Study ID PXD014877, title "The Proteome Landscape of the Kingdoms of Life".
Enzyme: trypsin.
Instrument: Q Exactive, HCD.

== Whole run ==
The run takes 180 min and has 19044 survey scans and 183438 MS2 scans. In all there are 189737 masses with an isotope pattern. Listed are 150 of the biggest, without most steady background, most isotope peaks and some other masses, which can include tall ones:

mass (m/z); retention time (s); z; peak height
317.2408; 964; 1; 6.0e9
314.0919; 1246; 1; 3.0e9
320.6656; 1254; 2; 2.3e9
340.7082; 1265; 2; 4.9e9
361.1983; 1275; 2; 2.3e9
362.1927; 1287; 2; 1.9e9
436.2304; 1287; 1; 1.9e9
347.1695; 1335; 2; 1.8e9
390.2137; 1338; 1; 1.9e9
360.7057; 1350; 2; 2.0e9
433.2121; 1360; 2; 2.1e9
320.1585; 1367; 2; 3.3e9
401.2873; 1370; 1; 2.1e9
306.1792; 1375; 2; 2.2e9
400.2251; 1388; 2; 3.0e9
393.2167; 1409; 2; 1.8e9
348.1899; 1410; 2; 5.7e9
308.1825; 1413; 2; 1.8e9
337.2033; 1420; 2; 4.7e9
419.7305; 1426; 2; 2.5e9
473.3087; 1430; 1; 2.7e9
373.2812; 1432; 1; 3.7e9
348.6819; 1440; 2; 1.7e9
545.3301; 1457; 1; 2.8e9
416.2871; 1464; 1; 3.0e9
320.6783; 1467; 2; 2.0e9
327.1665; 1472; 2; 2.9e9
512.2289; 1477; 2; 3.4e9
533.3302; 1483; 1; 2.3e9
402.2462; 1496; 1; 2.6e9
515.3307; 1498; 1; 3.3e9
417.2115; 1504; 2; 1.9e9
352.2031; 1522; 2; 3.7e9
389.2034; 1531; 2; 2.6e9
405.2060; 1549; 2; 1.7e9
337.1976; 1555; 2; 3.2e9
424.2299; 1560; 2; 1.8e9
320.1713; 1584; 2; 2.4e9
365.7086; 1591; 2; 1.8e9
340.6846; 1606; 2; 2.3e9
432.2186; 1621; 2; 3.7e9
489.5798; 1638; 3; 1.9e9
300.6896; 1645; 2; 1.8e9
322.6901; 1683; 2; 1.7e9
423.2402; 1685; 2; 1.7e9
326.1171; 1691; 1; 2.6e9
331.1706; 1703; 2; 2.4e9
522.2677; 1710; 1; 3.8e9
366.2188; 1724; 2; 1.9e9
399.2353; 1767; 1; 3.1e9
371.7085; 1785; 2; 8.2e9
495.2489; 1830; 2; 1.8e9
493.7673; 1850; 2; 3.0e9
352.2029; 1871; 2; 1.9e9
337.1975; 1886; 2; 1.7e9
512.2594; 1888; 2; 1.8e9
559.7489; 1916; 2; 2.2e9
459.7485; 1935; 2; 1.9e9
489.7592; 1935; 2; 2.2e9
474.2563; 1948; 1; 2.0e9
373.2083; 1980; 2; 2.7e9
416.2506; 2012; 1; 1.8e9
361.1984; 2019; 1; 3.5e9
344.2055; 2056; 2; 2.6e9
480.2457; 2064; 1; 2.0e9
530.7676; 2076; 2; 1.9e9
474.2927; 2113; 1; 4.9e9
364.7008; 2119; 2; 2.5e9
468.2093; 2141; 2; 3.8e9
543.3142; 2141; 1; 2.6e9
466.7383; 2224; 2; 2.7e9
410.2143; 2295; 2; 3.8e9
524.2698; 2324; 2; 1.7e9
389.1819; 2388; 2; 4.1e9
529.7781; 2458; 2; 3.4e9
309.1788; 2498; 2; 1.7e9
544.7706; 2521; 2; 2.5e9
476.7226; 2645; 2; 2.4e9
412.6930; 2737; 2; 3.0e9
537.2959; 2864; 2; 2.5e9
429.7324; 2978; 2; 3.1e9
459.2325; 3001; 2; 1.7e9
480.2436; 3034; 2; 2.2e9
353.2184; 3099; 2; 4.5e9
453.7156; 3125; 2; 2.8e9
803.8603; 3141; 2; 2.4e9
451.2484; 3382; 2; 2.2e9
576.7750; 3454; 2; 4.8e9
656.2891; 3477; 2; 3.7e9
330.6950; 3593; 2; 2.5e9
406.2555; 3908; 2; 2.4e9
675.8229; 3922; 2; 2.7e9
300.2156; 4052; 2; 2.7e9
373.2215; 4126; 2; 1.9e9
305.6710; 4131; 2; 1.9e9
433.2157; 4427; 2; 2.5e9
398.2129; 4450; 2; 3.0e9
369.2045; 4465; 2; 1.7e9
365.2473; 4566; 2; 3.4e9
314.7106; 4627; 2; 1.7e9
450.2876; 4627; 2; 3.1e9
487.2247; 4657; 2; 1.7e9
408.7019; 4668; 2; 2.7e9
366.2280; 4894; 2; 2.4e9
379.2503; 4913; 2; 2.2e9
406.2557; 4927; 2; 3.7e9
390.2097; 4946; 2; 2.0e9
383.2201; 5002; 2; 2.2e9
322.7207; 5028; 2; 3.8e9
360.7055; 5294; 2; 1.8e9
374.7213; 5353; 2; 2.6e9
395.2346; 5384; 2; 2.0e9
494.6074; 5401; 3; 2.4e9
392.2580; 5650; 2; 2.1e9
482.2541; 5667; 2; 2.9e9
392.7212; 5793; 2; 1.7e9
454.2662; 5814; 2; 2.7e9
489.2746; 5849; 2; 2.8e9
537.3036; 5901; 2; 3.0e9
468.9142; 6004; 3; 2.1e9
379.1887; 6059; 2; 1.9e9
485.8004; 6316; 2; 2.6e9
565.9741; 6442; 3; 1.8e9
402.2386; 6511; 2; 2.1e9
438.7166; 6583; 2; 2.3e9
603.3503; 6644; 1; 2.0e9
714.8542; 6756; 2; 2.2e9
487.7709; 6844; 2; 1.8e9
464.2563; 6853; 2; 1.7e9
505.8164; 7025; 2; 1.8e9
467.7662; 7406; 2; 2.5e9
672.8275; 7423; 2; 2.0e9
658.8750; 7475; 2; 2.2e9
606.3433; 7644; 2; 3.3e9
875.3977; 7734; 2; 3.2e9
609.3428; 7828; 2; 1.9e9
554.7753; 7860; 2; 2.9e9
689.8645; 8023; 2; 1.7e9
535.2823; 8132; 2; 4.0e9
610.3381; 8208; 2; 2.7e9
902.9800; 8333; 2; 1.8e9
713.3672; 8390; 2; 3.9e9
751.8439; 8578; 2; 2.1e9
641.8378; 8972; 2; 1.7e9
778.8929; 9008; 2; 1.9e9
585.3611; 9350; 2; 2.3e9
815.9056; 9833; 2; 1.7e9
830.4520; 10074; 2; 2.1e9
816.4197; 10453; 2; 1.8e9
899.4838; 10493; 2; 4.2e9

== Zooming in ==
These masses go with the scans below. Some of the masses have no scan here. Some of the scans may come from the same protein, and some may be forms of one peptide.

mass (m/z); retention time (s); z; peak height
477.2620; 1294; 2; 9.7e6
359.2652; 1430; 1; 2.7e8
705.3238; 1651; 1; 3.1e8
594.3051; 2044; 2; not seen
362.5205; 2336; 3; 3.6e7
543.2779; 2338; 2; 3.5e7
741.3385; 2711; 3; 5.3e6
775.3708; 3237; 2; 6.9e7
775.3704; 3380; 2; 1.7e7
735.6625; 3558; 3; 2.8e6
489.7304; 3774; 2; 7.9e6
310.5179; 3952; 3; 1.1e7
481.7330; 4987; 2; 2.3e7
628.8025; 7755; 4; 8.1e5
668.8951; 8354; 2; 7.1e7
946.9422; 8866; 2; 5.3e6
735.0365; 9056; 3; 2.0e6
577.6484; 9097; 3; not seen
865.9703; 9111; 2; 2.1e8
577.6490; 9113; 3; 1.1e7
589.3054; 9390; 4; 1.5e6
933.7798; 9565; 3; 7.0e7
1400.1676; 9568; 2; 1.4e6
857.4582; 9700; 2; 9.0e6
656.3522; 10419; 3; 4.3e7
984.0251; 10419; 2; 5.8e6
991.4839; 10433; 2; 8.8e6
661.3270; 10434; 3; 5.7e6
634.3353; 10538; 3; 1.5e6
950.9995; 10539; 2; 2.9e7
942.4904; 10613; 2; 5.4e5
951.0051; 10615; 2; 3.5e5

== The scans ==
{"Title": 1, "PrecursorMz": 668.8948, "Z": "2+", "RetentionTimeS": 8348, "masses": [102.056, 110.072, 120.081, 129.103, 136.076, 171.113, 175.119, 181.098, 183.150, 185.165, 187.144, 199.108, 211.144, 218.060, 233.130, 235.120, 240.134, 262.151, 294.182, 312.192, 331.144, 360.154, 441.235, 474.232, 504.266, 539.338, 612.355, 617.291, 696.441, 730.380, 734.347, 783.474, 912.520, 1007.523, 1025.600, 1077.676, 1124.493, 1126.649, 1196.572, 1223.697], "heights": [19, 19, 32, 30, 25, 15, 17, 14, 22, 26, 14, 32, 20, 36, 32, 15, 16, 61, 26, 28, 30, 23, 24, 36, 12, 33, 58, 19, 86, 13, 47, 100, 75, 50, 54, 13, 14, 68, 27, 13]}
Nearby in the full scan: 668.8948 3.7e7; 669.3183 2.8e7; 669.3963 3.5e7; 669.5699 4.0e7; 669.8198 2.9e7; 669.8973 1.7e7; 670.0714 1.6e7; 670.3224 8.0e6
Assigned peaks: {"102.056": "E immonium", "171.113": "internal PT-CO", "175.119": "y1", "181.098": "internal PT-H2O", "183.150": "a2", "199.108": "internal PT", "211.144": "b2", "294.182": "b3-H2O", "312.192": "b3", "441.235": "internal PTLE", "612.355": "y11(2+)", "696.441": "y6", "783.474": "y7", "912.520": "y8", "1025.600": "y9", "1126.649": "y10", "1223.697": "y11"}
Likeliest peptide: IPTLESPPTLIR
Estimated probability: 0.99
Probably mixed in: KEPFDLEAFYTHPHEVPYPDSR, 4+, precursor 669.32. Ions: y2 262.151, y4 474.232, b5 617.291, b6 730.380, y6 734.347, y10 1196.572

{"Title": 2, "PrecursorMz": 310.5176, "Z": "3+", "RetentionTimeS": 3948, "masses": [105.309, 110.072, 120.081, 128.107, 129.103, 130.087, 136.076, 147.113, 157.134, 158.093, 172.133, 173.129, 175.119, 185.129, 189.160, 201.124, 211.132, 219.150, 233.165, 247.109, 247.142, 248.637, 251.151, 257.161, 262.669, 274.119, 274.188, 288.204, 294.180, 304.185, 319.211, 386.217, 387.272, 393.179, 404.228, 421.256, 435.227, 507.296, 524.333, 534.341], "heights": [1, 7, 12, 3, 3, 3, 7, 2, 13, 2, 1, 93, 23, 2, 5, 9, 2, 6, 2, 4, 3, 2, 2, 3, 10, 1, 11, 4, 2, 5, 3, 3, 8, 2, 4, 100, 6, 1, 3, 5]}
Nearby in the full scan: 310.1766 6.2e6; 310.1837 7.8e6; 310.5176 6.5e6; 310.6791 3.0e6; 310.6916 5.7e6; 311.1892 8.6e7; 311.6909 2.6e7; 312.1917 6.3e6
Assigned peaks: {"110.072": "H immonium", "136.076": "Y immonium", "158.093": "y1-NH3", "175.119": "y1", "262.669": "y4(2+)", "274.119": "b2-H2O", "288.204": "y2", "319.211": "y5(2+)", "387.272": "y3", "524.333": "y4"}
Likeliest peptide: QYLHVLR with an M+1 precursor
Estimated probability: 0.99

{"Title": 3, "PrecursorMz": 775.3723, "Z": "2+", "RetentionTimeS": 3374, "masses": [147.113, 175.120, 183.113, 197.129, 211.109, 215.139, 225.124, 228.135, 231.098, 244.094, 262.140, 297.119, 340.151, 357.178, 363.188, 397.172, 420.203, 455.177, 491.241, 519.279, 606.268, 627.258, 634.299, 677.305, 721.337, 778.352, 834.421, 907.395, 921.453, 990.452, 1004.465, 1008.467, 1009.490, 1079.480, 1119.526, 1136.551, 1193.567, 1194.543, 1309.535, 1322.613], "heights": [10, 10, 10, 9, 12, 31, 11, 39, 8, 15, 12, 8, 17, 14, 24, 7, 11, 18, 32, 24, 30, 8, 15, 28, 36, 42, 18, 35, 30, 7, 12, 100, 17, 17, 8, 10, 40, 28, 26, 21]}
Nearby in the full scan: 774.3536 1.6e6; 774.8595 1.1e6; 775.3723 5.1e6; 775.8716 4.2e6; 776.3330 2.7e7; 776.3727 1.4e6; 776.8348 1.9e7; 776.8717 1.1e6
Assigned peaks: {"147.113": "y1", "211.109": "b2-NH3", "228.135": "b2", "244.094": "internal NE", "262.140": "y2", "340.151": "b3-NH3", "357.178": "b3", "363.188": "y3", "397.172": "b4-NH3", "519.279": "y5", "721.337": "y7", "834.421": "y8", "921.453": "y9", "1119.526": "y11-NH3", "1136.551": "y11", "1193.567": "y12", "1322.613": "y13"}
Likeliest peptide: LNEGQSSLSN(+0.98)GVTDK
Estimated probability: 0.99

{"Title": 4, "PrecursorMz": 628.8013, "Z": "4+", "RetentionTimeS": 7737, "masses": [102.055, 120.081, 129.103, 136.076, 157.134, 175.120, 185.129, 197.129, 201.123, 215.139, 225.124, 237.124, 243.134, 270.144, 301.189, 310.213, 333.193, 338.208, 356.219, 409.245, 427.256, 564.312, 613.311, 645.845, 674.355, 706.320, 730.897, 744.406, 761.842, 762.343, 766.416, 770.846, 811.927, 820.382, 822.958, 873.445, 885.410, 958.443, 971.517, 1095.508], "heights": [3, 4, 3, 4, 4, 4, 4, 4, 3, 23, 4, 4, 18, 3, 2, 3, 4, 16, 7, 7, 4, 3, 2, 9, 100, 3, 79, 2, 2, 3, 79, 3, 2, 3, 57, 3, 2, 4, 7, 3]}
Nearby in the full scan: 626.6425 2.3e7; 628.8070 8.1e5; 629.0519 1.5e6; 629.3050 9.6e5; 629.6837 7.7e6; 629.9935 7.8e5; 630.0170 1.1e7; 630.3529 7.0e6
Assigned peaks: {"102.055": "E immonium", "120.081": "F immonium", "136.076": "Y immonium", "175.120": "y1", "270.144": "b2-NH3", "613.311": "b5-H2O", "706.320": "y11(2+)", "744.406": "b6", "761.842": "y12-H2O(2+)", "762.343": "y12-NH3(2+)", "770.846": "y12(2+)", "820.382": "y13(2+)", "873.445": "b7", "958.443": "y7", "1095.508": "y8"}
Likeliest peptide: TK(+57.02)WGTIEVENTTHC(+57.02)EFAYLR
Estimated probability: 0.35

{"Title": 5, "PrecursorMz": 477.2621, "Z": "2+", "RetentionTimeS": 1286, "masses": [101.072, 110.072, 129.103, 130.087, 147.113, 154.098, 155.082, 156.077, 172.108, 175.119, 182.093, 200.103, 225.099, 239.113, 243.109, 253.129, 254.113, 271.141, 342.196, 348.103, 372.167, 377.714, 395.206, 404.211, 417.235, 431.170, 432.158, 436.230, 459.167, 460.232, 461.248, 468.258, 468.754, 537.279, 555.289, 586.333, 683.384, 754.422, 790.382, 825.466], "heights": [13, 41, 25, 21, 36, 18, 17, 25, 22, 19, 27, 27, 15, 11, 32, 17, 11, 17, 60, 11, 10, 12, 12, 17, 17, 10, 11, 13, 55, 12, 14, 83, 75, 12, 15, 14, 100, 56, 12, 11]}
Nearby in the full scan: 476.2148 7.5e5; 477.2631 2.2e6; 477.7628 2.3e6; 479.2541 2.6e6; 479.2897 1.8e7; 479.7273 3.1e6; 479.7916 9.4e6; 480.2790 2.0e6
Assigned peaks: {"101.072": "a1", "129.103": "y1-H2O", "130.087": "y1-NH3", "147.113": "y1", "172.108": "a2", "182.093": "b2-H2O", "200.103": "b2", "253.129": "b3-H2O", "254.113": "b3-NH3", "271.141": "b3", "342.196": "y6(2+)", "377.714": "y7(2+)", "395.206": "b8-H2O(2+)", "404.211": "b8(2+)", "468.258": "parent-H2O(2+)", "468.754": "parent-NH3(2+)", "537.279": "internal PARPD", "586.333": "y5", "683.384": "y6", "754.422": "y7", "790.382": "b8-NH3", "825.466": "y8"}
Likeliest peptide: QAAPARPDK
Estimated probability: 0.99

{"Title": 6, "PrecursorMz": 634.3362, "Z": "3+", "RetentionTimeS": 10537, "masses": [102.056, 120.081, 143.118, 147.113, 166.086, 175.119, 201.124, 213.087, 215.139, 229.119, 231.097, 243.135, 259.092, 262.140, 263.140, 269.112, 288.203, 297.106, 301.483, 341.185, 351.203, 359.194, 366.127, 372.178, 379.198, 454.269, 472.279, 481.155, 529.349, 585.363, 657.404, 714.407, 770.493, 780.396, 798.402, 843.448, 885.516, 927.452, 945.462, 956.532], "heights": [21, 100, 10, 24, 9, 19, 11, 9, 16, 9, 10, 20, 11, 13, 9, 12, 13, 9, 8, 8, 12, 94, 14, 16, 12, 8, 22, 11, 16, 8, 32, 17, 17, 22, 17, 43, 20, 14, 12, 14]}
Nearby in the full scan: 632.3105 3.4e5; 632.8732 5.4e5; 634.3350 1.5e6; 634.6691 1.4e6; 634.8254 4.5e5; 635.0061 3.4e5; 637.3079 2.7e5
Assigned peaks: {"102.056": "E immonium", "120.081": "F immonium", "147.113": "y1", "201.124": "internal VE-CO", "213.087": "internal PD", "215.139": "internal IE-CO", "229.119": "internal VE", "231.097": "internal EE-CO", "243.135": "internal IE", "259.092": "internal EE", "262.140": "y2", "341.185": "y3-H2O", "359.194": "y3", "372.178": "internal IEE", "379.198": "b4-NH3", "454.269": "y4-H2O", "472.279": "y4", "585.363": "y5", "714.407": "y6", "780.396": "b8-H2O", "798.402": "b8", "843.448": "y7", "927.452": "b9-H2O", "945.462": "b9", "956.532": "y8"}
Likeliest peptide: QPAVSVESFIEELLPDK
Estimated probability: 0.99

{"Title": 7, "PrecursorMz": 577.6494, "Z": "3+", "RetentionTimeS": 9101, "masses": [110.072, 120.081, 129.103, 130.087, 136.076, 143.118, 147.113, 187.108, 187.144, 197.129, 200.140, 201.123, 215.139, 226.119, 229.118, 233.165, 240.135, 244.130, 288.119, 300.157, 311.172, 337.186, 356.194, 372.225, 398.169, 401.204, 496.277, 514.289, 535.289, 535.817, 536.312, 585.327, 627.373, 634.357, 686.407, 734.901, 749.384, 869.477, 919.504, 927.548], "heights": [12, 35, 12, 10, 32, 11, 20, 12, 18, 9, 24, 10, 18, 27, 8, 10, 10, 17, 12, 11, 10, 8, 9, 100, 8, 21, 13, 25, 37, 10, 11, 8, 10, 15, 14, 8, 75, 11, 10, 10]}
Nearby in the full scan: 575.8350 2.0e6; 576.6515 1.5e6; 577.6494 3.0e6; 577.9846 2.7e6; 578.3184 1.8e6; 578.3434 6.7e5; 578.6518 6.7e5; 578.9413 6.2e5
Assigned peaks: {"129.103": "y1-H2O", "130.087": "y1-NH3", "136.076": "Y immonium", "147.113": "y1", "187.144": "a2", "197.129": "b2-H2O", "201.123": "internal DL-CO", "215.139": "b2", "226.119": "internal PQ", "229.118": "internal DL", "288.119": "internal TAD", "300.157": "internal ADL", "356.194": "internal LANG", "372.225": "y3", "401.204": "b4", "496.277": "b5-H2O", "514.289": "b5", "535.289": "y4", "627.373": "b6", "634.357": "y5", "749.384": "y6", "869.477": "b9"}
Likeliest peptide: ITADLLANGIDVYPQK
Estimated probability: 0.99

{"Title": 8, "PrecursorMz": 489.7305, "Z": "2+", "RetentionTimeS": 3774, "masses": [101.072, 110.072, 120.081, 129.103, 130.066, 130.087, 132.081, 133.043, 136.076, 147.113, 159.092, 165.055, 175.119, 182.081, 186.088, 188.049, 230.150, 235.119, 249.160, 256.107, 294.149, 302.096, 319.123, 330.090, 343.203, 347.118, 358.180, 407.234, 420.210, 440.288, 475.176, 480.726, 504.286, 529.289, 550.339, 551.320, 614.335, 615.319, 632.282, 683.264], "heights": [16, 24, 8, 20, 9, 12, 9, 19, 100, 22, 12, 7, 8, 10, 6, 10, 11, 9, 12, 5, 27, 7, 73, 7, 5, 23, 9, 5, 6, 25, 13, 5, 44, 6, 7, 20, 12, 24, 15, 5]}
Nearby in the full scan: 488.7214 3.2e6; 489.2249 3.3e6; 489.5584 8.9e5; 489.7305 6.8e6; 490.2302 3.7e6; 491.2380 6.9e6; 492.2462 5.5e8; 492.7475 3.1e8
Assigned peaks: {"101.072": "Q immonium", "129.103": "y1-H2O", "130.087": "y1-NH3", "133.043": "a1", "147.113": "y1", "159.092": "W immonium", "230.150": "y2-CH4SO", "294.149": "y2", "319.123": "a2", "347.118": "b2", "358.180": "internal PIM(+15.99)", "407.234": "y3", "440.288": "y4-CH4SO", "475.176": "b3", "480.726": "parent-H2O(2+)", "504.286": "y4", "615.319": "y5-NH3"}
Likeliest peptide: C(+57.02)WQPIM(+15.99)K
Estimated probability: 0.99

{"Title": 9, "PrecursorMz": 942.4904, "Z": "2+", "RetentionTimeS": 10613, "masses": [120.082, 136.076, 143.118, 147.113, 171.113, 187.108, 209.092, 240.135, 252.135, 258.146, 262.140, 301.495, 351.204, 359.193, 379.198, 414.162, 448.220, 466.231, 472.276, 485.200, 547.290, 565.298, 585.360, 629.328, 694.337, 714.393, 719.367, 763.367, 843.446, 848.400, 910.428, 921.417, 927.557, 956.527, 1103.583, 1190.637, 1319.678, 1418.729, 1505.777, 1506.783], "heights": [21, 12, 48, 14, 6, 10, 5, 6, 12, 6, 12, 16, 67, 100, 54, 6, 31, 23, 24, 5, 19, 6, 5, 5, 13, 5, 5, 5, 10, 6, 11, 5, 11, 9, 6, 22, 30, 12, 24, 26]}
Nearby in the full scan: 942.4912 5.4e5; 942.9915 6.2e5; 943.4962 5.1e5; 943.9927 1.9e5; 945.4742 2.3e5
Compared with scan 6, the neutral mass is about 17.02 Da lighter. The peaks in common include scan 6's y1, y2, y3, y4, y5, y6, y7 and y8.
Assigned peaks: {"120.082": "F immonium", "143.118": "internal AV-CO", "147.113": "y1", "171.113": "internal AV", "187.108": "internal VS", "209.092": "b2", "240.135": "internal AVS-H2O", "252.135": "a3", "258.146": "internal AVS", "262.140": "y2", "351.204": "a4", "359.193": "y3", "379.198": "b4", "448.220": "b5-H2O", "466.231": "b5", "472.276": "y4", "547.290": "b6-H2O", "565.298": "b6", "585.360": "y5", "694.337": "b7", "714.393": "y6", "763.367": "b8-H2O", "843.446": "y7", "910.428": "b9-H2O", "956.527": "y8", "1103.583": "y9", "1190.637": "y10", "1319.678": "y11", "1418.729": "y12", "1505.777": "y13", "1506.783": "y13 13C"}
Likeliest peptide: (-17.03)-QPAVSVESFIEELLPDK
Estimated probability: 0.90

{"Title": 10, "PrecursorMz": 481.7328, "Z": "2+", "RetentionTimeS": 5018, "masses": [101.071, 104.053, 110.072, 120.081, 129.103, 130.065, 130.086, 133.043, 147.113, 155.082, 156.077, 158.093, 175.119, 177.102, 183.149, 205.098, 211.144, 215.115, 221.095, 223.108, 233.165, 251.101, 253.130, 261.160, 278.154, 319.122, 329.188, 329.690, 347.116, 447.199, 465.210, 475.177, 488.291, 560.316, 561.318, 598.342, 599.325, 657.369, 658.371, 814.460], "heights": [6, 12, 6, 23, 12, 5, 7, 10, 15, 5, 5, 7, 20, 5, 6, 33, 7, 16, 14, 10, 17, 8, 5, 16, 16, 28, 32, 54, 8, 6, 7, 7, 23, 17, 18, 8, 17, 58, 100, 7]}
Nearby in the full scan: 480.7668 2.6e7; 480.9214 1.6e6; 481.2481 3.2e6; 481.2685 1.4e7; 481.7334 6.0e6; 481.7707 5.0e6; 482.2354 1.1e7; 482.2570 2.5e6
Compared with scan 8, the neutral mass is about 16.00 Da lighter. The peaks in common include that scan's b2, b3 and y1. Moved by the same mass: that scan's y2 to 278.154, y4 to 488.291.
Assigned peaks: {"101.071": "Q immonium", "104.053": "M immonium", "129.103": "y1-H2O", "130.086": "y1-NH3", "133.043": "a1", "147.113": "y1", "278.154": "y2", "319.122": "a2", "347.116": "b2", "475.177": "b3", "488.291": "y4", "599.325": "y5-NH3"}
Likeliest peptide: C(+57.02)WQPIMK
Estimated probability: 0.95

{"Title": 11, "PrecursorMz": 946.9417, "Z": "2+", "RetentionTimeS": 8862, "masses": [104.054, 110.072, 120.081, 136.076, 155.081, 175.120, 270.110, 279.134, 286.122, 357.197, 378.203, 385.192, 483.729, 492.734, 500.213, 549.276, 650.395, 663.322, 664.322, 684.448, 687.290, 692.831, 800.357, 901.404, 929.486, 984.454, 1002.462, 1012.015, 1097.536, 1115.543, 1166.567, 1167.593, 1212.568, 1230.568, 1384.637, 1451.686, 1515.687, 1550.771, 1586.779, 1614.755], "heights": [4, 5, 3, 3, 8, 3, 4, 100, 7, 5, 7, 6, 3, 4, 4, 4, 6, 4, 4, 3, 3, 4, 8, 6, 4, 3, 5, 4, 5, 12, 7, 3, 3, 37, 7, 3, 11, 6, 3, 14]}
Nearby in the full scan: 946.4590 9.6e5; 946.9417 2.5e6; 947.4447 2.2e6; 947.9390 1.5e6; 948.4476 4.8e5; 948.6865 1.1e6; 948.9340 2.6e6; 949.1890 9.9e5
Assigned peaks: {"104.054": "M immonium", "110.072": "H immonium", "136.076": "Y immonium", "155.081": "internal PG", "270.110": "internal DPG", "279.134": "y2", "286.122": "internal PGM", "378.203": "y3", "385.192": "internal PGMV", "492.734": "b9-H2O(2+)", "549.276": "b10-H2O(2+)", "663.322": "y6", "664.322": "b12(2+)", "687.290": "b6", "692.831": "b13(2+)", "800.357": "b7", "901.404": "b8", "984.454": "b9-H2O", "1002.462": "b9", "1097.536": "b10-H2O", "1115.543": "b10", "1166.567": "b11-CH4SO", "1212.568": "b11-H2O", "1230.568": "b11", "1384.637": "b13", "1451.686": "b14-CH4SO", "1515.687": "b14", "1614.755": "b15"}
Likeliest peptide: HSVESM(+15.99)ITTLDPGMVPY
Estimated probability: 0.99

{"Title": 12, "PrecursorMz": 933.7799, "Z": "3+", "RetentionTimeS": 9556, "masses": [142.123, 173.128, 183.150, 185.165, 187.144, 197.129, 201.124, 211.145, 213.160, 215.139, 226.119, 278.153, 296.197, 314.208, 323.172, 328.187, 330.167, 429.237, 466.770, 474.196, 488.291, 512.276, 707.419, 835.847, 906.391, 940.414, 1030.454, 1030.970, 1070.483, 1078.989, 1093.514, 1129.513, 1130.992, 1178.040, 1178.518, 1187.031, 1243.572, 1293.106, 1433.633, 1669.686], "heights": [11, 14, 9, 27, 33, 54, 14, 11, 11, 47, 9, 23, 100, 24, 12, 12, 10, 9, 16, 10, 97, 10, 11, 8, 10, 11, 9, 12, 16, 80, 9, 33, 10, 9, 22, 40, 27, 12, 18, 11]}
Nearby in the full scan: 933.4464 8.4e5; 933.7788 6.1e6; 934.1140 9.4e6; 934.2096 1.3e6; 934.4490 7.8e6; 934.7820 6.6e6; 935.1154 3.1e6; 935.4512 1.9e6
Assigned peaks: {"173.128": "internal TV-CO", "183.150": "internal PI-CO", "185.165": "internal VI-CO", "187.144": "a2", "197.129": "b2-H2O", "201.124": "internal TV", "211.145": "internal PI", "213.160": "internal VI", "215.139": "b2", "226.119": "internal QP", "278.153": "y2", "296.197": "b3-H2O", "314.208": "b3", "328.187": "internal VID", "330.167": "internal IDT", "429.237": "internal TVID", "474.196": "internal PGFGD", "488.291": "y4", "1030.454": "y17(2+)", "1070.483": "y18-NH3(2+)", "1078.989": "y18(2+)", "1129.513": "y19(2+)", "1178.518": "y20-NH3(2+)", "1187.031": "y20(2+)", "1243.572": "y21(2+)", "1293.106": "y22(2+)", "1433.633": "y11"}
Likeliest peptide: LTVIDTPGFGDHINNENC(+57.02)WQPIMK
Estimated probability: 0.90

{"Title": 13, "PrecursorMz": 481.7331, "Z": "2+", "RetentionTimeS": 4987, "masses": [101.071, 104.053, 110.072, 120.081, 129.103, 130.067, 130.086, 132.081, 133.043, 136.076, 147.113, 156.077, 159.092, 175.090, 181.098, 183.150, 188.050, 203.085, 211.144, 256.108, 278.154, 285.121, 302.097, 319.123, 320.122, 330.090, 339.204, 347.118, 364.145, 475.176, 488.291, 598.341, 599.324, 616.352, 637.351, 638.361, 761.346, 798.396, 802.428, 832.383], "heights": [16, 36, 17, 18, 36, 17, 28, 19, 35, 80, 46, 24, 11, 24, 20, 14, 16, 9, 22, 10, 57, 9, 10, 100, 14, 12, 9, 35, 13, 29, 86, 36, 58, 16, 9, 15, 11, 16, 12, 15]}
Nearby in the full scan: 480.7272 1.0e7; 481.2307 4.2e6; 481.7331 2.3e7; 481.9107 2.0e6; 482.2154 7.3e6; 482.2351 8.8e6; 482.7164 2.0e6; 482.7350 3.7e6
Same precursor as scan 10. The peaks in common include scan 10's b2, b3, y1, y2 and y4.
Assigned peaks: {"101.071": "Q immonium", "104.053": "M immonium", "129.103": "y1-H2O", "130.086": "y1-NH3", "133.043": "a1", "147.113": "y1", "159.092": "W immonium", "183.150": "internal PI-CO", "211.144": "internal PI", "278.154": "y2", "319.123": "a2", "339.204": "internal QPI", "347.118": "b2", "475.176": "b3", "488.291": "y4", "599.324": "y5-NH3", "616.352": "y5", "802.428": "y6"}
Likeliest peptide: C(+57.02)WQPIMK
Estimated probability: 0.99

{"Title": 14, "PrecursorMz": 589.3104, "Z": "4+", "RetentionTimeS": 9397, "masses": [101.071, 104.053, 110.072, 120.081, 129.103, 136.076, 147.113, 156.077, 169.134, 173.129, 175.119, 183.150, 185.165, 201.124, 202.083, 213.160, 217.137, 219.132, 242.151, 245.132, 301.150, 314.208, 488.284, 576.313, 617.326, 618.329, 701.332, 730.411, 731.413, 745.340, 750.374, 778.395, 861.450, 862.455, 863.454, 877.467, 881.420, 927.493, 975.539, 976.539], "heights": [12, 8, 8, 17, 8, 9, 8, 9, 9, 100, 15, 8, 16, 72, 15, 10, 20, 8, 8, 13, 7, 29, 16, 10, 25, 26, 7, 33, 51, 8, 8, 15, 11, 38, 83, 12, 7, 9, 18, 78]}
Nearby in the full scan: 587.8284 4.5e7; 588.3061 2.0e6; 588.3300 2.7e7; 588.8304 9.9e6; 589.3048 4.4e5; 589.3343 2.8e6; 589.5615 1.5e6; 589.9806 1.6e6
Assigned peaks: {"101.071": "a1", "175.119": "y1", "242.151": "b2", "488.284": "y4", "617.326": "y5", "730.411": "y6"}
Likeliest peptide: QLLQDISEPRQRC(+57.02)LEELAR
Estimated probability: 0.90

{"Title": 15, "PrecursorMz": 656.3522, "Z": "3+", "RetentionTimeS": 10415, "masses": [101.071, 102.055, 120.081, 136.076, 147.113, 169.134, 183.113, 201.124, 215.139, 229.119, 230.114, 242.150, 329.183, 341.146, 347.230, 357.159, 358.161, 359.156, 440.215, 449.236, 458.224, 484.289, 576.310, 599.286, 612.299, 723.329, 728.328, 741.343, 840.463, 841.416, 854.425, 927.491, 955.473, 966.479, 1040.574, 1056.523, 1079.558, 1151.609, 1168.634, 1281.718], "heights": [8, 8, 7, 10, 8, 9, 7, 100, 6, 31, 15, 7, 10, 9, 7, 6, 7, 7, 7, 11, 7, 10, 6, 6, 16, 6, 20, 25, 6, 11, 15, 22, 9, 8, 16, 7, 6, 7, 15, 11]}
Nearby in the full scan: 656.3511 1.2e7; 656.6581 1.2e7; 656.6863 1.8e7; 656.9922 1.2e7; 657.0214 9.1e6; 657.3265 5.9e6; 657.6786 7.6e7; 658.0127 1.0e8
Assigned peaks: {"101.071": "Q immonium", "102.055": "E immonium", "147.113": "y1", "201.124": "a2", "229.119": "b2", "230.114": "internal TQ", "242.150": "internal IQ", "329.183": "internal TQV", "341.146": "internal ETQ-H2O", "347.230": "y3", "358.161": "b3", "359.156": "internal ETQ", "458.224": "internal ETQV", "484.289": "y4", "576.310": "y10-NH3(2+)", "840.463": "y7", "854.425": "b15(2+)", "1151.609": "y10-NH3", "1168.634": "y10", "1281.718": "y11"}
Likeliest peptide: DLETQVIQLSEQVHSLK
Estimated probability: 0.99

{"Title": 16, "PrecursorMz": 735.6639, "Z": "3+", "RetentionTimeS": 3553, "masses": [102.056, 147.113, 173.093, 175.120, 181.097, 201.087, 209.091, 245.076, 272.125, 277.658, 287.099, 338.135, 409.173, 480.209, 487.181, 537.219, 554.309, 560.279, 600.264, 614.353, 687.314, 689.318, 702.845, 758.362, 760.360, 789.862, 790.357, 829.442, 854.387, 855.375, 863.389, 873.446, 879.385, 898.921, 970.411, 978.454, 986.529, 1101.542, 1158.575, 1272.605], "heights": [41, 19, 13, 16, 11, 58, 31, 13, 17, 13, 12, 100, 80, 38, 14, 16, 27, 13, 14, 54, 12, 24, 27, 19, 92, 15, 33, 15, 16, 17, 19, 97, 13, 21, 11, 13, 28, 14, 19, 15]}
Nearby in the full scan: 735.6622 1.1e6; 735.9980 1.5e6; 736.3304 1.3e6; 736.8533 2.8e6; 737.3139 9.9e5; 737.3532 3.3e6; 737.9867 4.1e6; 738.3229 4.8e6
Assigned peaks: {"102.056": "E immonium", "147.113": "y1", "173.093": "internal EA-CO", "181.097": "a2", "201.087": "internal EA", "209.091": "b2", "272.125": "internal EAA", "338.135": "b3", "409.173": "b4", "480.209": "b5", "614.353": "y6", "789.862": "y14-H2O(2+)", "790.357": "y14-NH3(2+)", "829.442": "y8", "854.387": "y15-H2O(2+)", "863.389": "y15(2+)"}
Likeliest peptide: (-17.03)-QPEAAEQPEM(+15.99)EHSQPPSSVK
Estimated probability: 0.90

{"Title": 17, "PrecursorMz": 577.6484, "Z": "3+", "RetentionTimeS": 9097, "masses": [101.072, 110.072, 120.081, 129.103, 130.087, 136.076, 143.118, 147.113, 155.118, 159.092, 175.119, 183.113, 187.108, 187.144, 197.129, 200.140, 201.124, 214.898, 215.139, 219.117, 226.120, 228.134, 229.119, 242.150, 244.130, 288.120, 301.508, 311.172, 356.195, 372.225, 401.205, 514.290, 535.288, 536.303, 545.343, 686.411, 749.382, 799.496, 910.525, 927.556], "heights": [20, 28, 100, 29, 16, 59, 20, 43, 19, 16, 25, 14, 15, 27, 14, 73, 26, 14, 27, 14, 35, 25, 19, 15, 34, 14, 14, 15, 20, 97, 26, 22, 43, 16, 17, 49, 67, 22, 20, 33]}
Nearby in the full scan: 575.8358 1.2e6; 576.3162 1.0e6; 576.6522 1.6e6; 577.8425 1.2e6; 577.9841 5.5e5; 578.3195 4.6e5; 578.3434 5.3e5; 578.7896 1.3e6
The same precursor as scan 7 and at about the same time. The peaks in common include scan 7's b2, b4, b5, y1, y3, y4 and y6.
Assigned peaks: {"101.072": "Q immonium", "129.103": "y1-H2O", "130.087": "y1-NH3", "136.076": "Y immonium", "147.113": "y1", "187.144": "a2", "197.129": "b2-H2O", "215.139": "b2", "288.120": "internal TAD", "356.195": "internal LANG", "372.225": "y3", "401.205": "b4", "514.290": "b5", "535.288": "y4", "749.382": "y6"}
Likeliest peptide: ITADLLANGIDVYPQK
Estimated probability: 0.90

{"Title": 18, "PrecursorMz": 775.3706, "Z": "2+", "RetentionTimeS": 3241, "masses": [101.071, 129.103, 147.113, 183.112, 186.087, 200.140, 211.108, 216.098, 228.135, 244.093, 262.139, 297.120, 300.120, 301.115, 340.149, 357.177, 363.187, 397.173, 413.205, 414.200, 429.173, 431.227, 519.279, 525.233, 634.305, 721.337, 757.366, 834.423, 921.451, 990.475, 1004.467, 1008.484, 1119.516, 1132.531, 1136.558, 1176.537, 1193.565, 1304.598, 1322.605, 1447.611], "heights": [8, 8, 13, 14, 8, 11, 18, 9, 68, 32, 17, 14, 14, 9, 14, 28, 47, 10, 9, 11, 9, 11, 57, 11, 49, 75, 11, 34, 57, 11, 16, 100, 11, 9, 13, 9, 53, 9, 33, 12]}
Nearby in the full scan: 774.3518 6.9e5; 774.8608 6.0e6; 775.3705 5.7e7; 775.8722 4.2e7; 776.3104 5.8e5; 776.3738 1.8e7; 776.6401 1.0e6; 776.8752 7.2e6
The same precursor as scan 3, but 2 min earlier. Shared peaks include that scan's y2, y3, y5, y7, y8, y9, y12 and y13.
Assigned peaks: {"101.071": "Q immonium", "129.103": "y1-H2O", "147.113": "y1", "186.087": "internal GQ", "200.140": "a2", "211.108": "b2-NH3", "216.098": "internal QS", "228.135": "b2", "244.093": "internal NE", "262.139": "y2", "301.115": "internal NEG", "340.149": "b3-NH3", "357.177": "b3", "363.187": "y3", "397.173": "b4-NH3", "414.200": "b4", "429.173": "internal NEGQ", "519.279": "y5", "525.233": "b5-NH3", "634.305": "y6", "721.337": "y7", "834.423": "y8", "921.451": "y9", "990.475": "y10-H2O", "1008.484": "y10", "1119.516": "y11-NH3", "1176.537": "y12-NH3", "1193.565": "y12", "1304.598": "y13-H2O", "1322.605": "y13"}
Likeliest peptide: LNEGQSSLSN(+0.98)GVTDK
Estimated probability: 0.99

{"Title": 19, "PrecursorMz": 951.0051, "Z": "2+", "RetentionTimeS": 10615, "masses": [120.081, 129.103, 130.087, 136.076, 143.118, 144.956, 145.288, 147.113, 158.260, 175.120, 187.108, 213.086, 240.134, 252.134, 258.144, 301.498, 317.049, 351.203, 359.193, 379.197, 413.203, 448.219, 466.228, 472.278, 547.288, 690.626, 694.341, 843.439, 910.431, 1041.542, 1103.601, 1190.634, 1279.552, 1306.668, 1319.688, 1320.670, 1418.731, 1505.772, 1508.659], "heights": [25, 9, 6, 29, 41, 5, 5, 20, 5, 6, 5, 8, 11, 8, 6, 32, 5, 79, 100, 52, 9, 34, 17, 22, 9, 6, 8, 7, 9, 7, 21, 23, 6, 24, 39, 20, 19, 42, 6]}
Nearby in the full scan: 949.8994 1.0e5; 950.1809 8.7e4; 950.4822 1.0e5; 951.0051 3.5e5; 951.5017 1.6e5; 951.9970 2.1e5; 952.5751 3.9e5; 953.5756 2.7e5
Same neutral mass as scan 6, at another charge. The peaks in common include that scan's y1, y3 and y4.
Assigned peaks: {"120.081": "F immonium", "129.103": "y1-H2O", "130.087": "y1-NH3", "147.113": "y1", "187.108": "internal VS", "213.086": "internal PD", "240.134": "internal AVS-H2O", "258.144": "internal AVS", "359.193": "y3", "379.197": "b4-NH3", "466.228": "b5-NH3", "472.278": "y4", "694.341": "b7-NH3", "1103.601": "y9", "1190.634": "y10", "1505.772": "y13"}
Likeliest peptide: QPAVSVESFIEELLPDK
Estimated probability: 0.90

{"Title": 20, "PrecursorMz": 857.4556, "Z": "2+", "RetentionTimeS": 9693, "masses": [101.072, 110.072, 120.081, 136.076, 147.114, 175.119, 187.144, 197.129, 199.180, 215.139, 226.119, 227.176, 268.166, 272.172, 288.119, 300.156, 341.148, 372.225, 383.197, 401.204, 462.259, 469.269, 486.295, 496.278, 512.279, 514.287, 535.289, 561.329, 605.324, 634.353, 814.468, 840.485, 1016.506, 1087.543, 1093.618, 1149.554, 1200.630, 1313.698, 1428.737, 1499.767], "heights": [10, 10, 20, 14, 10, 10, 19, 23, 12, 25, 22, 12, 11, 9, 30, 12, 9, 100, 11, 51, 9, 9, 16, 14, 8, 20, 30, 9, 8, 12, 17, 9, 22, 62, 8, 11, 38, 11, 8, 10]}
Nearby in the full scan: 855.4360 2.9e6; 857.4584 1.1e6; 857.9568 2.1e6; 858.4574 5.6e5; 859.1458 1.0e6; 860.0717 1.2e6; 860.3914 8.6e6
Compared with scan 17, this peptide measures about 17.03 Da lighter. Shared peaks include that scan's b2, b4, b5, y1, y3 and y4.
Assigned peaks: {"101.072": "Q immonium", "136.076": "Y immonium", "147.114": "y1", "187.144": "a2", "197.129": "b2-H2O", "199.180": "internal LL-CO", "215.139": "b2", "226.119": "internal PQ", "227.176": "internal LL", "268.166": "b3-H2O", "288.119": "internal TAD", "300.156": "internal ADL", "372.225": "y3", "383.197": "b4-H2O", "401.204": "b4", "486.295": "a5", "496.278": "b5-H2O", "514.287": "b5", "535.289": "y4", "634.353": "y5", "1016.506": "y9", "1087.543": "y10", "1200.630": "y11", "1428.737": "y13", "1499.767": "y14"}
Likeliest peptide: ITADLLAN(-17.03)GIDVYPQK
Estimated probability: 0.70

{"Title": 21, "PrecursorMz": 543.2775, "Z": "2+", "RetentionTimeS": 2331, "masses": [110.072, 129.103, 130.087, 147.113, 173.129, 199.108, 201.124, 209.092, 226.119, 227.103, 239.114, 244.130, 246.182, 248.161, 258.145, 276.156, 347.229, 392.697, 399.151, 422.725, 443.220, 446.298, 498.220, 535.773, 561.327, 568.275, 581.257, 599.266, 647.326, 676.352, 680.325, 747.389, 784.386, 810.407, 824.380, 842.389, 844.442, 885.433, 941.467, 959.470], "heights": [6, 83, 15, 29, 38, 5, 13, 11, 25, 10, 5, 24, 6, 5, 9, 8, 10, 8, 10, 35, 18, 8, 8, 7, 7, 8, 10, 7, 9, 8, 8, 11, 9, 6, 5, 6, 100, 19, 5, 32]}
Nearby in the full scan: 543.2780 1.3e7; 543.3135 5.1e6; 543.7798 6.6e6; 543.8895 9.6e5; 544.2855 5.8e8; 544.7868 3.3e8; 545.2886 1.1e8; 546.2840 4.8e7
Assigned peaks: {"110.072": "H immonium", "129.103": "y1-H2O", "130.087": "y1-NH3", "147.113": "y1", "173.129": "a2", "201.124": "b2", "258.145": "y2-H2O", "276.156": "y2", "392.697": "y6(2+)", "443.220": "y7(2+)", "568.275": "b5", "647.326": "y5", "784.386": "y6", "810.407": "b7", "885.433": "y7"}
Likeliest peptide: SITHEIEEK
Estimated probability: 0.99

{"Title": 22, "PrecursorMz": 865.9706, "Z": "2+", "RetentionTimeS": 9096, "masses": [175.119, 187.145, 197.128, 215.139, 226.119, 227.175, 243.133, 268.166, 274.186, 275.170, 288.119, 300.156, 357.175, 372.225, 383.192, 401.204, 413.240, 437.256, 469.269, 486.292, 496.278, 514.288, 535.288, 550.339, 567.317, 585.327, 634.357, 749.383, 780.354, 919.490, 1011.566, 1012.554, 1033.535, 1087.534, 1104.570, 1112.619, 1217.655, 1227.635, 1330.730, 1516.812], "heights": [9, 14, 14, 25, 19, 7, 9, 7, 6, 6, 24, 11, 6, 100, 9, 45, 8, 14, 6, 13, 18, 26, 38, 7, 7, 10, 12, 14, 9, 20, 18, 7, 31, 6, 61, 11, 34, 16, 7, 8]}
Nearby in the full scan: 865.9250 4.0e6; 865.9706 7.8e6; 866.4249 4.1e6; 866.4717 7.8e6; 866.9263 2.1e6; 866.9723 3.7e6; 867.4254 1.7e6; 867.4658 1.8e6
Same neutral mass as scan 7, at another charge and at about the same time. Shared peaks include that scan's b2, b4, b5, y3, y4, y5 and y6.
Assigned peaks: {"187.145": "a2", "197.128": "b2-H2O", "215.139": "b2", "226.119": "internal PQ", "227.175": "internal LL", "268.166": "b3-H2O", "275.170": "y2", "288.119": "internal TAD", "300.156": "internal ADL", "372.225": "y3", "383.192": "b4-H2O", "401.204": "b4", "413.240": "internal ADLL", "486.292": "a5", "496.278": "b5-H2O", "514.288": "b5", "535.288": "y4", "634.357": "y5", "749.383": "y6", "919.490": "y8", "1033.535": "y9", "1087.534": "y10-NH3", "1104.570": "y10", "1217.655": "y11", "1330.730": "y12", "1516.812": "y14"}
Likeliest peptide: ITADLLANGIDVYPQK
Estimated probability: 0.99
Probably mixed in: IENM(+15.99)DTFSNLLYVR, 2+, precursor 865.92. Ions: y1 175.119, b2 243.133, y2 274.186, b3 357.175, y4 550.339, y8 1011.566, y10 1227.635

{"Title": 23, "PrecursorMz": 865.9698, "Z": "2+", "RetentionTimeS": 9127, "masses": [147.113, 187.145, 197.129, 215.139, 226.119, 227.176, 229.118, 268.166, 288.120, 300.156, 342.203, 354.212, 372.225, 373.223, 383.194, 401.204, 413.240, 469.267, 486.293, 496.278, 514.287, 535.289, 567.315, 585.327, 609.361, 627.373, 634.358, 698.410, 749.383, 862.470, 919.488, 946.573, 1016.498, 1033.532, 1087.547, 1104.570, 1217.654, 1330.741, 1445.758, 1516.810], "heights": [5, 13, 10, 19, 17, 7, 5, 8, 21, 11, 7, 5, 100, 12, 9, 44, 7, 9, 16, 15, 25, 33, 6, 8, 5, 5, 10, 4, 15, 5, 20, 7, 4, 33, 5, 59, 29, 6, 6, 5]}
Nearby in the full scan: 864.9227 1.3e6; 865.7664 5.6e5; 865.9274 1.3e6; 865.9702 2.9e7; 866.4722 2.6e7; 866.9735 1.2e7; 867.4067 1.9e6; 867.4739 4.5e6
Same neutral mass as scan 7, in a different charge state and at about the same time. Shared peaks include scan 7's b4, b5, b6, y1, y3, y4, y5 and y6.
Assigned peaks: {"147.113": "y1", "187.145": "a2", "197.129": "b2-H2O", "215.139": "b2", "226.119": "internal PQ", "227.176": "internal LL", "229.118": "internal DL", "268.166": "b3-H2O", "288.120": "internal TAD", "300.156": "internal ADL", "342.203": "internal DLL", "354.212": "y3-H2O", "372.225": "y3", "383.194": "b4-H2O", "401.204": "b4", "413.240": "internal ADLL", "486.293": "a5", "496.278": "b5-H2O", "514.287": "b5", "535.289": "y4", "609.361": "b6-H2O", "627.373": "b6", "634.358": "y5", "698.410": "b7", "749.383": "y6", "862.470": "y7", "919.488": "y8", "1016.498": "y9-NH3", "1033.532": "y9", "1087.547": "y10-NH3", "1104.570": "y10", "1217.654": "y11", "1330.741": "y12", "1445.758": "y13", "1516.810": "y14"}
Likeliest peptide: ITADLLANGIDVYPQK
Estimated probability: 0.99

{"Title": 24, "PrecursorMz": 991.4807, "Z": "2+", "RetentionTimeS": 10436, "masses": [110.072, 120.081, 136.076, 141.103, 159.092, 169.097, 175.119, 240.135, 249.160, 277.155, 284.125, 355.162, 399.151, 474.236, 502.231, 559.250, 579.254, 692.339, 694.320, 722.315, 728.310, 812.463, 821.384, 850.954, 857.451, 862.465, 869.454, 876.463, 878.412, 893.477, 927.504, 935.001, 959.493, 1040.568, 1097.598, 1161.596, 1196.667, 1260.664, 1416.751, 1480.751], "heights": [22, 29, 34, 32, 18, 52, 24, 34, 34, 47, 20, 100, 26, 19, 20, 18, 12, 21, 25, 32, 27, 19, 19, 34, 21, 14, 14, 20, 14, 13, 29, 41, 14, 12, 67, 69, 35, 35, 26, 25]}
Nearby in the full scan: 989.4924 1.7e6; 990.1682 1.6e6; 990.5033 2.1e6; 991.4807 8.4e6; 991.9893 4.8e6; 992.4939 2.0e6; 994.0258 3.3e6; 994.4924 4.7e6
Assigned peaks: {"120.081": "F immonium", "136.076": "Y immonium", "141.103": "a2", "169.097": "b2", "175.119": "y1", "240.135": "b3", "355.162": "b4", "474.236": "a5", "502.231": "b5", "559.250": "b6", "579.254": "y4", "692.339": "y5", "694.320": "a7", "722.315": "b7", "812.463": "y7-CH4SO", "821.384": "b8", "876.463": "y7", "878.412": "b9", "959.493": "parent-CH4SO(2+)", "1040.568": "y9-CH4SO", "1097.598": "y10-CH4SO", "1161.596": "y10", "1196.667": "y11-CH4SO", "1260.664": "y11", "1416.751": "y13-CH4SO", "1480.751": "y13"}
Likeliest peptide: PAADFGYVGIDAILEQM(+15.99)R
Estimated probability: 0.90

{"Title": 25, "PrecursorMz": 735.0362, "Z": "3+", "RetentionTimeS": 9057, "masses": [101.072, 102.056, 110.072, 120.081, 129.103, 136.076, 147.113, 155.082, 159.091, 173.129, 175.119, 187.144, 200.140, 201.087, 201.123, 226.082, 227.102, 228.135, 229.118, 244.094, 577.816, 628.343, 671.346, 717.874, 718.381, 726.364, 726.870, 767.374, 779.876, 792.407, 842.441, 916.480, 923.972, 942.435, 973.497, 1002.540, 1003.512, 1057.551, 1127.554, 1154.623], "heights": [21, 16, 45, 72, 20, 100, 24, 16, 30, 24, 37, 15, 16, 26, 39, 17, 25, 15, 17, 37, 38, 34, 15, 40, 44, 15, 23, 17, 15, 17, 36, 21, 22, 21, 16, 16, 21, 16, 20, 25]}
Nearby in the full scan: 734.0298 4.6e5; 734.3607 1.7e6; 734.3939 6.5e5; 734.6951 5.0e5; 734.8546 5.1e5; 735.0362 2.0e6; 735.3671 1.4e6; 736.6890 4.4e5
Assigned peaks: {"101.072": "Q immonium", "102.056": "a1", "120.081": "F immonium", "136.076": "Y immonium", "175.119": "y1", "226.082": "b2-H2O", "244.094": "b2", "671.346": "y10(2+)", "726.364": "y11-H2O(2+)", "726.870": "y11-H2O(2+) 13C", "842.441": "y13(2+)", "923.972": "y14(2+)", "942.435": "y7", "1127.554": "y8"}
Likeliest peptide: ENLYTIQTLK(+57.02)DFQYVDR
Estimated probability: 0.40

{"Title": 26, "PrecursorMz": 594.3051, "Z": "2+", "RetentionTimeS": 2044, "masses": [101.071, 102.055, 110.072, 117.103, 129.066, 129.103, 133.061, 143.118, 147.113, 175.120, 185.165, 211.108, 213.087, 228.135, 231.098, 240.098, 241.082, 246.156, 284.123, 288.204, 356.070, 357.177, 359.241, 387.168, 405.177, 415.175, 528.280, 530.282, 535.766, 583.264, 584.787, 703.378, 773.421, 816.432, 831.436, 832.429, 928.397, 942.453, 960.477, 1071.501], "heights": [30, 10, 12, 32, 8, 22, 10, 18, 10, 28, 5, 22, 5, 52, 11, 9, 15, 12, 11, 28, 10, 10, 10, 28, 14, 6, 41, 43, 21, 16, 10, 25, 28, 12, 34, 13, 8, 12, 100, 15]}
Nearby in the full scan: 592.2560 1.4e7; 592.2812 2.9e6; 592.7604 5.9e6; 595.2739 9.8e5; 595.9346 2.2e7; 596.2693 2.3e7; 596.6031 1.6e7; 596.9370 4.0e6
Assigned peaks: {"101.071": "Q immonium", "102.055": "E immonium", "175.120": "y1", "211.108": "b2-NH3", "228.135": "b2", "246.156": "y2", "357.177": "b3", "359.241": "y3", "535.766": "y9-H2O(2+)", "703.378": "y6", "831.436": "y7", "942.453": "b8", "960.477": "y8", "1071.501": "y9-NH3"}
Likeliest peptide: VQEQSEQLAR
Estimated probability: 0.99

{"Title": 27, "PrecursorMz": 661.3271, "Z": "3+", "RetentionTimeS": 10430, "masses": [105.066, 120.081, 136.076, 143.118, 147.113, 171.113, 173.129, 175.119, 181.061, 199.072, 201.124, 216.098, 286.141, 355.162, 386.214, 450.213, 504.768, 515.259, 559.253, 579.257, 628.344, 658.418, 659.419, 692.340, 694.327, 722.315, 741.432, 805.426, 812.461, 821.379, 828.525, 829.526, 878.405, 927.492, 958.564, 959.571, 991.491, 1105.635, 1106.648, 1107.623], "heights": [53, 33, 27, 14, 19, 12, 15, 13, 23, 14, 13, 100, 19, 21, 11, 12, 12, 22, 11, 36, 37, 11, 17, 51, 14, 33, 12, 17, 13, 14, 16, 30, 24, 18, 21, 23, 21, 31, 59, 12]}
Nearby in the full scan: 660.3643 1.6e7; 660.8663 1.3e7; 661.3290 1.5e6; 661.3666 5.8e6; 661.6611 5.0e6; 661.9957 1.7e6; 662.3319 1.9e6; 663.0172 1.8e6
Same neutral mass as scan 24, in a different charge state and at about the same time. Recurring here: scan 24's b4, b6, b7, b8, b9, y1, y4 and y5.
Assigned peaks: {"120.081": "F immonium", "136.076": "Y immonium", "175.119": "y1", "286.141": "internal GID", "355.162": "b4", "386.214": "y3-CH4SO", "450.213": "y3", "515.259": "y4-CH4SO", "559.253": "b6", "579.257": "y4", "628.344": "y5-CH4SO", "692.340": "y5", "722.315": "b7", "805.426": "y6", "812.461": "y7-CH4SO", "821.379": "b8", "878.405": "b9", "927.492": "y8-CH4SO", "991.491": "b10"}
Likeliest peptide: PAADFGYVGIDAILEQM(+15.99)R
Estimated probability: 0.99

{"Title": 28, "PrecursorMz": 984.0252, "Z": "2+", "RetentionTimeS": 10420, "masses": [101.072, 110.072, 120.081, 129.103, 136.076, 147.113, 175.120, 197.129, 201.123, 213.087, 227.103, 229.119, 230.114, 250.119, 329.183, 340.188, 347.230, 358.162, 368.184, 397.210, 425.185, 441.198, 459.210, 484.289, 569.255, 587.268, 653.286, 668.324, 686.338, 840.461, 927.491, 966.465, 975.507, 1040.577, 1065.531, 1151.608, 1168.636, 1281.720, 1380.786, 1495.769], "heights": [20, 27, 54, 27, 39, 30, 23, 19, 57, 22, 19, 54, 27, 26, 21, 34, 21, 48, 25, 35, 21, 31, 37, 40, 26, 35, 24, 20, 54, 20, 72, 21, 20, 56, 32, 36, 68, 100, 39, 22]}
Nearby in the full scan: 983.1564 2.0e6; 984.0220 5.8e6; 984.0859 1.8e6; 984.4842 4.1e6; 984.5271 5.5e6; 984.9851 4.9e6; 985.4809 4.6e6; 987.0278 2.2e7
The same neutral mass as scan 15, at another charge and at about the same time. Recurring here: that scan's b2, b3, y1, y3, y4, y7, y10 and y11.
Assigned peaks: {"101.072": "Q immonium", "110.072": "H immonium", "129.103": "y1-H2O", "147.113": "y1", "201.123": "a2", "229.119": "b2", "230.114": "internal TQ", "329.183": "internal TQV", "347.230": "y3", "358.162": "b3", "441.198": "b4-H2O", "459.210": "b4", "484.289": "y4", "569.255": "b5-H2O", "587.268": "b5", "668.324": "b6-H2O", "686.338": "b6", "840.461": "y7", "975.507": "parent-NH3(2+)", "1151.608": "y10-NH3", "1168.636": "y10", "1281.720": "y11", "1380.786": "y12"}
Likeliest peptide: DLETQVIQLSEQVHSLK
Estimated probability: 0.99

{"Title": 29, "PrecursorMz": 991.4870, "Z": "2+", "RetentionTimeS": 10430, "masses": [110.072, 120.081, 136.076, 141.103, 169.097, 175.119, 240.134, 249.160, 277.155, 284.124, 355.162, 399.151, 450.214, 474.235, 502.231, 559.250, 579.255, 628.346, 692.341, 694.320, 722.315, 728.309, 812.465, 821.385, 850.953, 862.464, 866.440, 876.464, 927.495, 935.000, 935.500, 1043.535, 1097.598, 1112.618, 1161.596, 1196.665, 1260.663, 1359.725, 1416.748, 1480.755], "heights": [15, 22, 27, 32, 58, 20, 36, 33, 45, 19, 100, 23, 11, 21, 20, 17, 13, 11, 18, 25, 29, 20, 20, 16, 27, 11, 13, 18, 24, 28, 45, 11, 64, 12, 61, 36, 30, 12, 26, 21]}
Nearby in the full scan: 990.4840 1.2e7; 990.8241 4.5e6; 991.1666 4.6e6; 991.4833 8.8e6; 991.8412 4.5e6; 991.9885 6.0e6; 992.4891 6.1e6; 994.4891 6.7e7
Same neutral mass as scan 27, in a different charge state and at about the same time. Shared peaks include scan 27's b4, b6, b7, b8, y1, y3, y4 and y5.
Assigned peaks: {"120.081": "F immonium", "136.076": "Y immonium", "141.103": "a2", "169.097": "b2", "175.119": "y1", "240.134": "b3", "355.162": "b4", "450.214": "y3", "474.235": "a5", "502.231": "b5", "559.250": "b6", "579.255": "y4", "628.346": "y5-CH4SO", "692.341": "y5", "694.320": "a7", "722.315": "b7", "812.465": "y7-CH4SO", "821.385": "b8", "876.464": "y7", "927.495": "y8-CH4SO", "1097.598": "y10-CH4SO", "1161.596": "y10", "1196.665": "y11-CH4SO", "1260.663": "y11", "1359.725": "y12-CH4SO", "1416.748": "y13-CH4SO", "1480.755": "y13"}
Likeliest peptide: PAADFGYVGIDAILEQM(+15.99)R
Estimated probability: 0.99

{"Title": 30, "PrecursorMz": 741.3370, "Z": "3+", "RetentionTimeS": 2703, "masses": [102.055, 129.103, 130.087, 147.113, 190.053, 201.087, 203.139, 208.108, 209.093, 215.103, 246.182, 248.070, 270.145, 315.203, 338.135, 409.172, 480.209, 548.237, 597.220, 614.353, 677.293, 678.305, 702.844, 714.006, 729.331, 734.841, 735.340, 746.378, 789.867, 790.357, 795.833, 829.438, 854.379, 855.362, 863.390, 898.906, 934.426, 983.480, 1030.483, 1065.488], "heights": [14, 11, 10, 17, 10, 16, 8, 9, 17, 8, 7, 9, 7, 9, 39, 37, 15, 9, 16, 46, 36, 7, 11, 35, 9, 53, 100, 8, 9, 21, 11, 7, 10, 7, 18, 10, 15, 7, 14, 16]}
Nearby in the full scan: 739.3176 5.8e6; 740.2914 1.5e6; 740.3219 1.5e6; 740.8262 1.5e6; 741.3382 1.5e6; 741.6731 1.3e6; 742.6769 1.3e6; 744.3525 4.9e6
Relative to scan 16, the neutral mass is about 17.02 Da heavier. The peaks in common include that scan's y1, y6, y8 and y15(2+).
Assigned peaks: {"102.055": "E immonium", "129.103": "y1-H2O", "130.087": "y1-NH3", "147.113": "y1", "201.087": "internal EA", "208.108": "b2-H2O", "209.093": "b2-NH3", "246.182": "y2", "315.203": "y3-H2O", "338.135": "b3-NH3", "409.172": "b4-NH3", "480.209": "b5-NH3", "614.353": "y6", "702.844": "y13-CH4SO(2+)", "734.841": "y13(2+)", "735.340": "parent-H2O(3+)", "789.867": "y14-H2O(2+)", "790.357": "y14-NH3(2+)", "795.833": "b14-H2O(2+)", "829.438": "y8", "854.379": "y15-H2O(2+)", "863.390": "y15(2+)", "898.906": "y16(2+)", "934.426": "y17(2+)"}
Likeliest peptide: QPEAAEQPEM(+15.99)EHSQPPSSVK
Estimated probability: 0.90

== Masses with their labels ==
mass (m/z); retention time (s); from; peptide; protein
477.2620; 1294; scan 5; QAAPARPDK; SEPTIN9
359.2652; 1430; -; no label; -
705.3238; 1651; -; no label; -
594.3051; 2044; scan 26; VQEQSEQLAR; TCIRG1
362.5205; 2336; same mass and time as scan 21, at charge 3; SITHEIEEK; SEPTIN9
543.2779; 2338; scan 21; SITHEIEEK; SEPTIN9
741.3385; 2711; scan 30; QPEAAEQPEM(+15.99)EHSQPPSSVK; EPN3
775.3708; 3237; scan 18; LNEGQSSLSN(+0.98)GVTDK; SEPTIN9
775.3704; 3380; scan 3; LNEGQSSLSN(+0.98)GVTDK; SEPTIN9
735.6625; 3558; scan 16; (-17.03)-QPEAAEQPEM(+15.99)EHSQPPSSVK; EPN3
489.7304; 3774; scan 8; C(+57.02)WQPIM(+15.99)K; SEPTIN9
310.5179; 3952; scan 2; QYLHVLR with an M+1 precursor; TCIRG1
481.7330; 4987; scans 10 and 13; C(+57.02)WQPIMK; SEPTIN9
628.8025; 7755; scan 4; TK(+57.02)WGTIEVENTTHC(+57.02)EFAYLR (only a guess); SEPTIN9, if the peptide is right
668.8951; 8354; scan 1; IPTLESPPTLIR; TCIRG1
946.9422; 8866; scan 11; HSVESM(+15.99)ITTLDPGMVPY; PRRC1
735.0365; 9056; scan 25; ENLYTIQTLK(+57.02)DFQYVDR (only a guess); EPN3, if the peptide is right
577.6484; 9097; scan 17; ITADLLANGIDVYPQK; SEPTIN9
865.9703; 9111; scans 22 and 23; ITADLLANGIDVYPQK; SEPTIN9
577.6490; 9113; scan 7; ITADLLANGIDVYPQK; SEPTIN9
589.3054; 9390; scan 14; QLLQDISEPRQRC(+57.02)LEELAR; -
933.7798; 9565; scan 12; LTVIDTPGFGDHINNENC(+57.02)WQPIMK; SEPTIN9
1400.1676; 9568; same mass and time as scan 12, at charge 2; LTVIDTPGFGDHINNENC(+57.02)WQPIMK; SEPTIN9
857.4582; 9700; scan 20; ITADLLAN(-17.03)GIDVYPQK (uncertain); SEPTIN9, if the peptide is right
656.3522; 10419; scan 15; DLETQVIQLSEQVHSLK; MAPRE2
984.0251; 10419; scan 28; DLETQVIQLSEQVHSLK; MAPRE2
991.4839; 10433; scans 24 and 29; PAADFGYVGIDAILEQM(+15.99)R; SEPTIN9
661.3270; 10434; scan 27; PAADFGYVGIDAILEQM(+15.99)R; SEPTIN9
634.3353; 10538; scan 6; QPAVSVESFIEELLPDK; PRRC1
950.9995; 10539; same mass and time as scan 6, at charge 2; QPAVSVESFIEELLPDK; PRRC1
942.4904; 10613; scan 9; (-17.03)-QPAVSVESFIEELLPDK; PRRC1
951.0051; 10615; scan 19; QPAVSVESFIEELLPDK; PRRC1

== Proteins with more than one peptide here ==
- Scans 1, 2 and 26: 3 peptides of V-type proton ATPase subunit a (TCIRG1, A0A8V0ZW59). These scans cover residues 126-135, 156-162 and 389-400 of its 866 residues.
- Scans 3, 5, 7, 8, 10, 12, 13, 17, 18, 21, 22, 23, 24, 27 and 29: 7 peptides of Septin 9 (SEPTIN9, A0A8V1ANI9). These scans cover residues 301-327, 382-390, 396-419, 499-514 and 603-617 of its 624 residues. Scans 4 and 20 may belong here too.
- Scans 6, 9, 11 and 19: 2 peptides of Protein PRRC1 (PRRC1, Q5F3I0). These scans cover residues 232-248 and 323-339 of its 442 residues.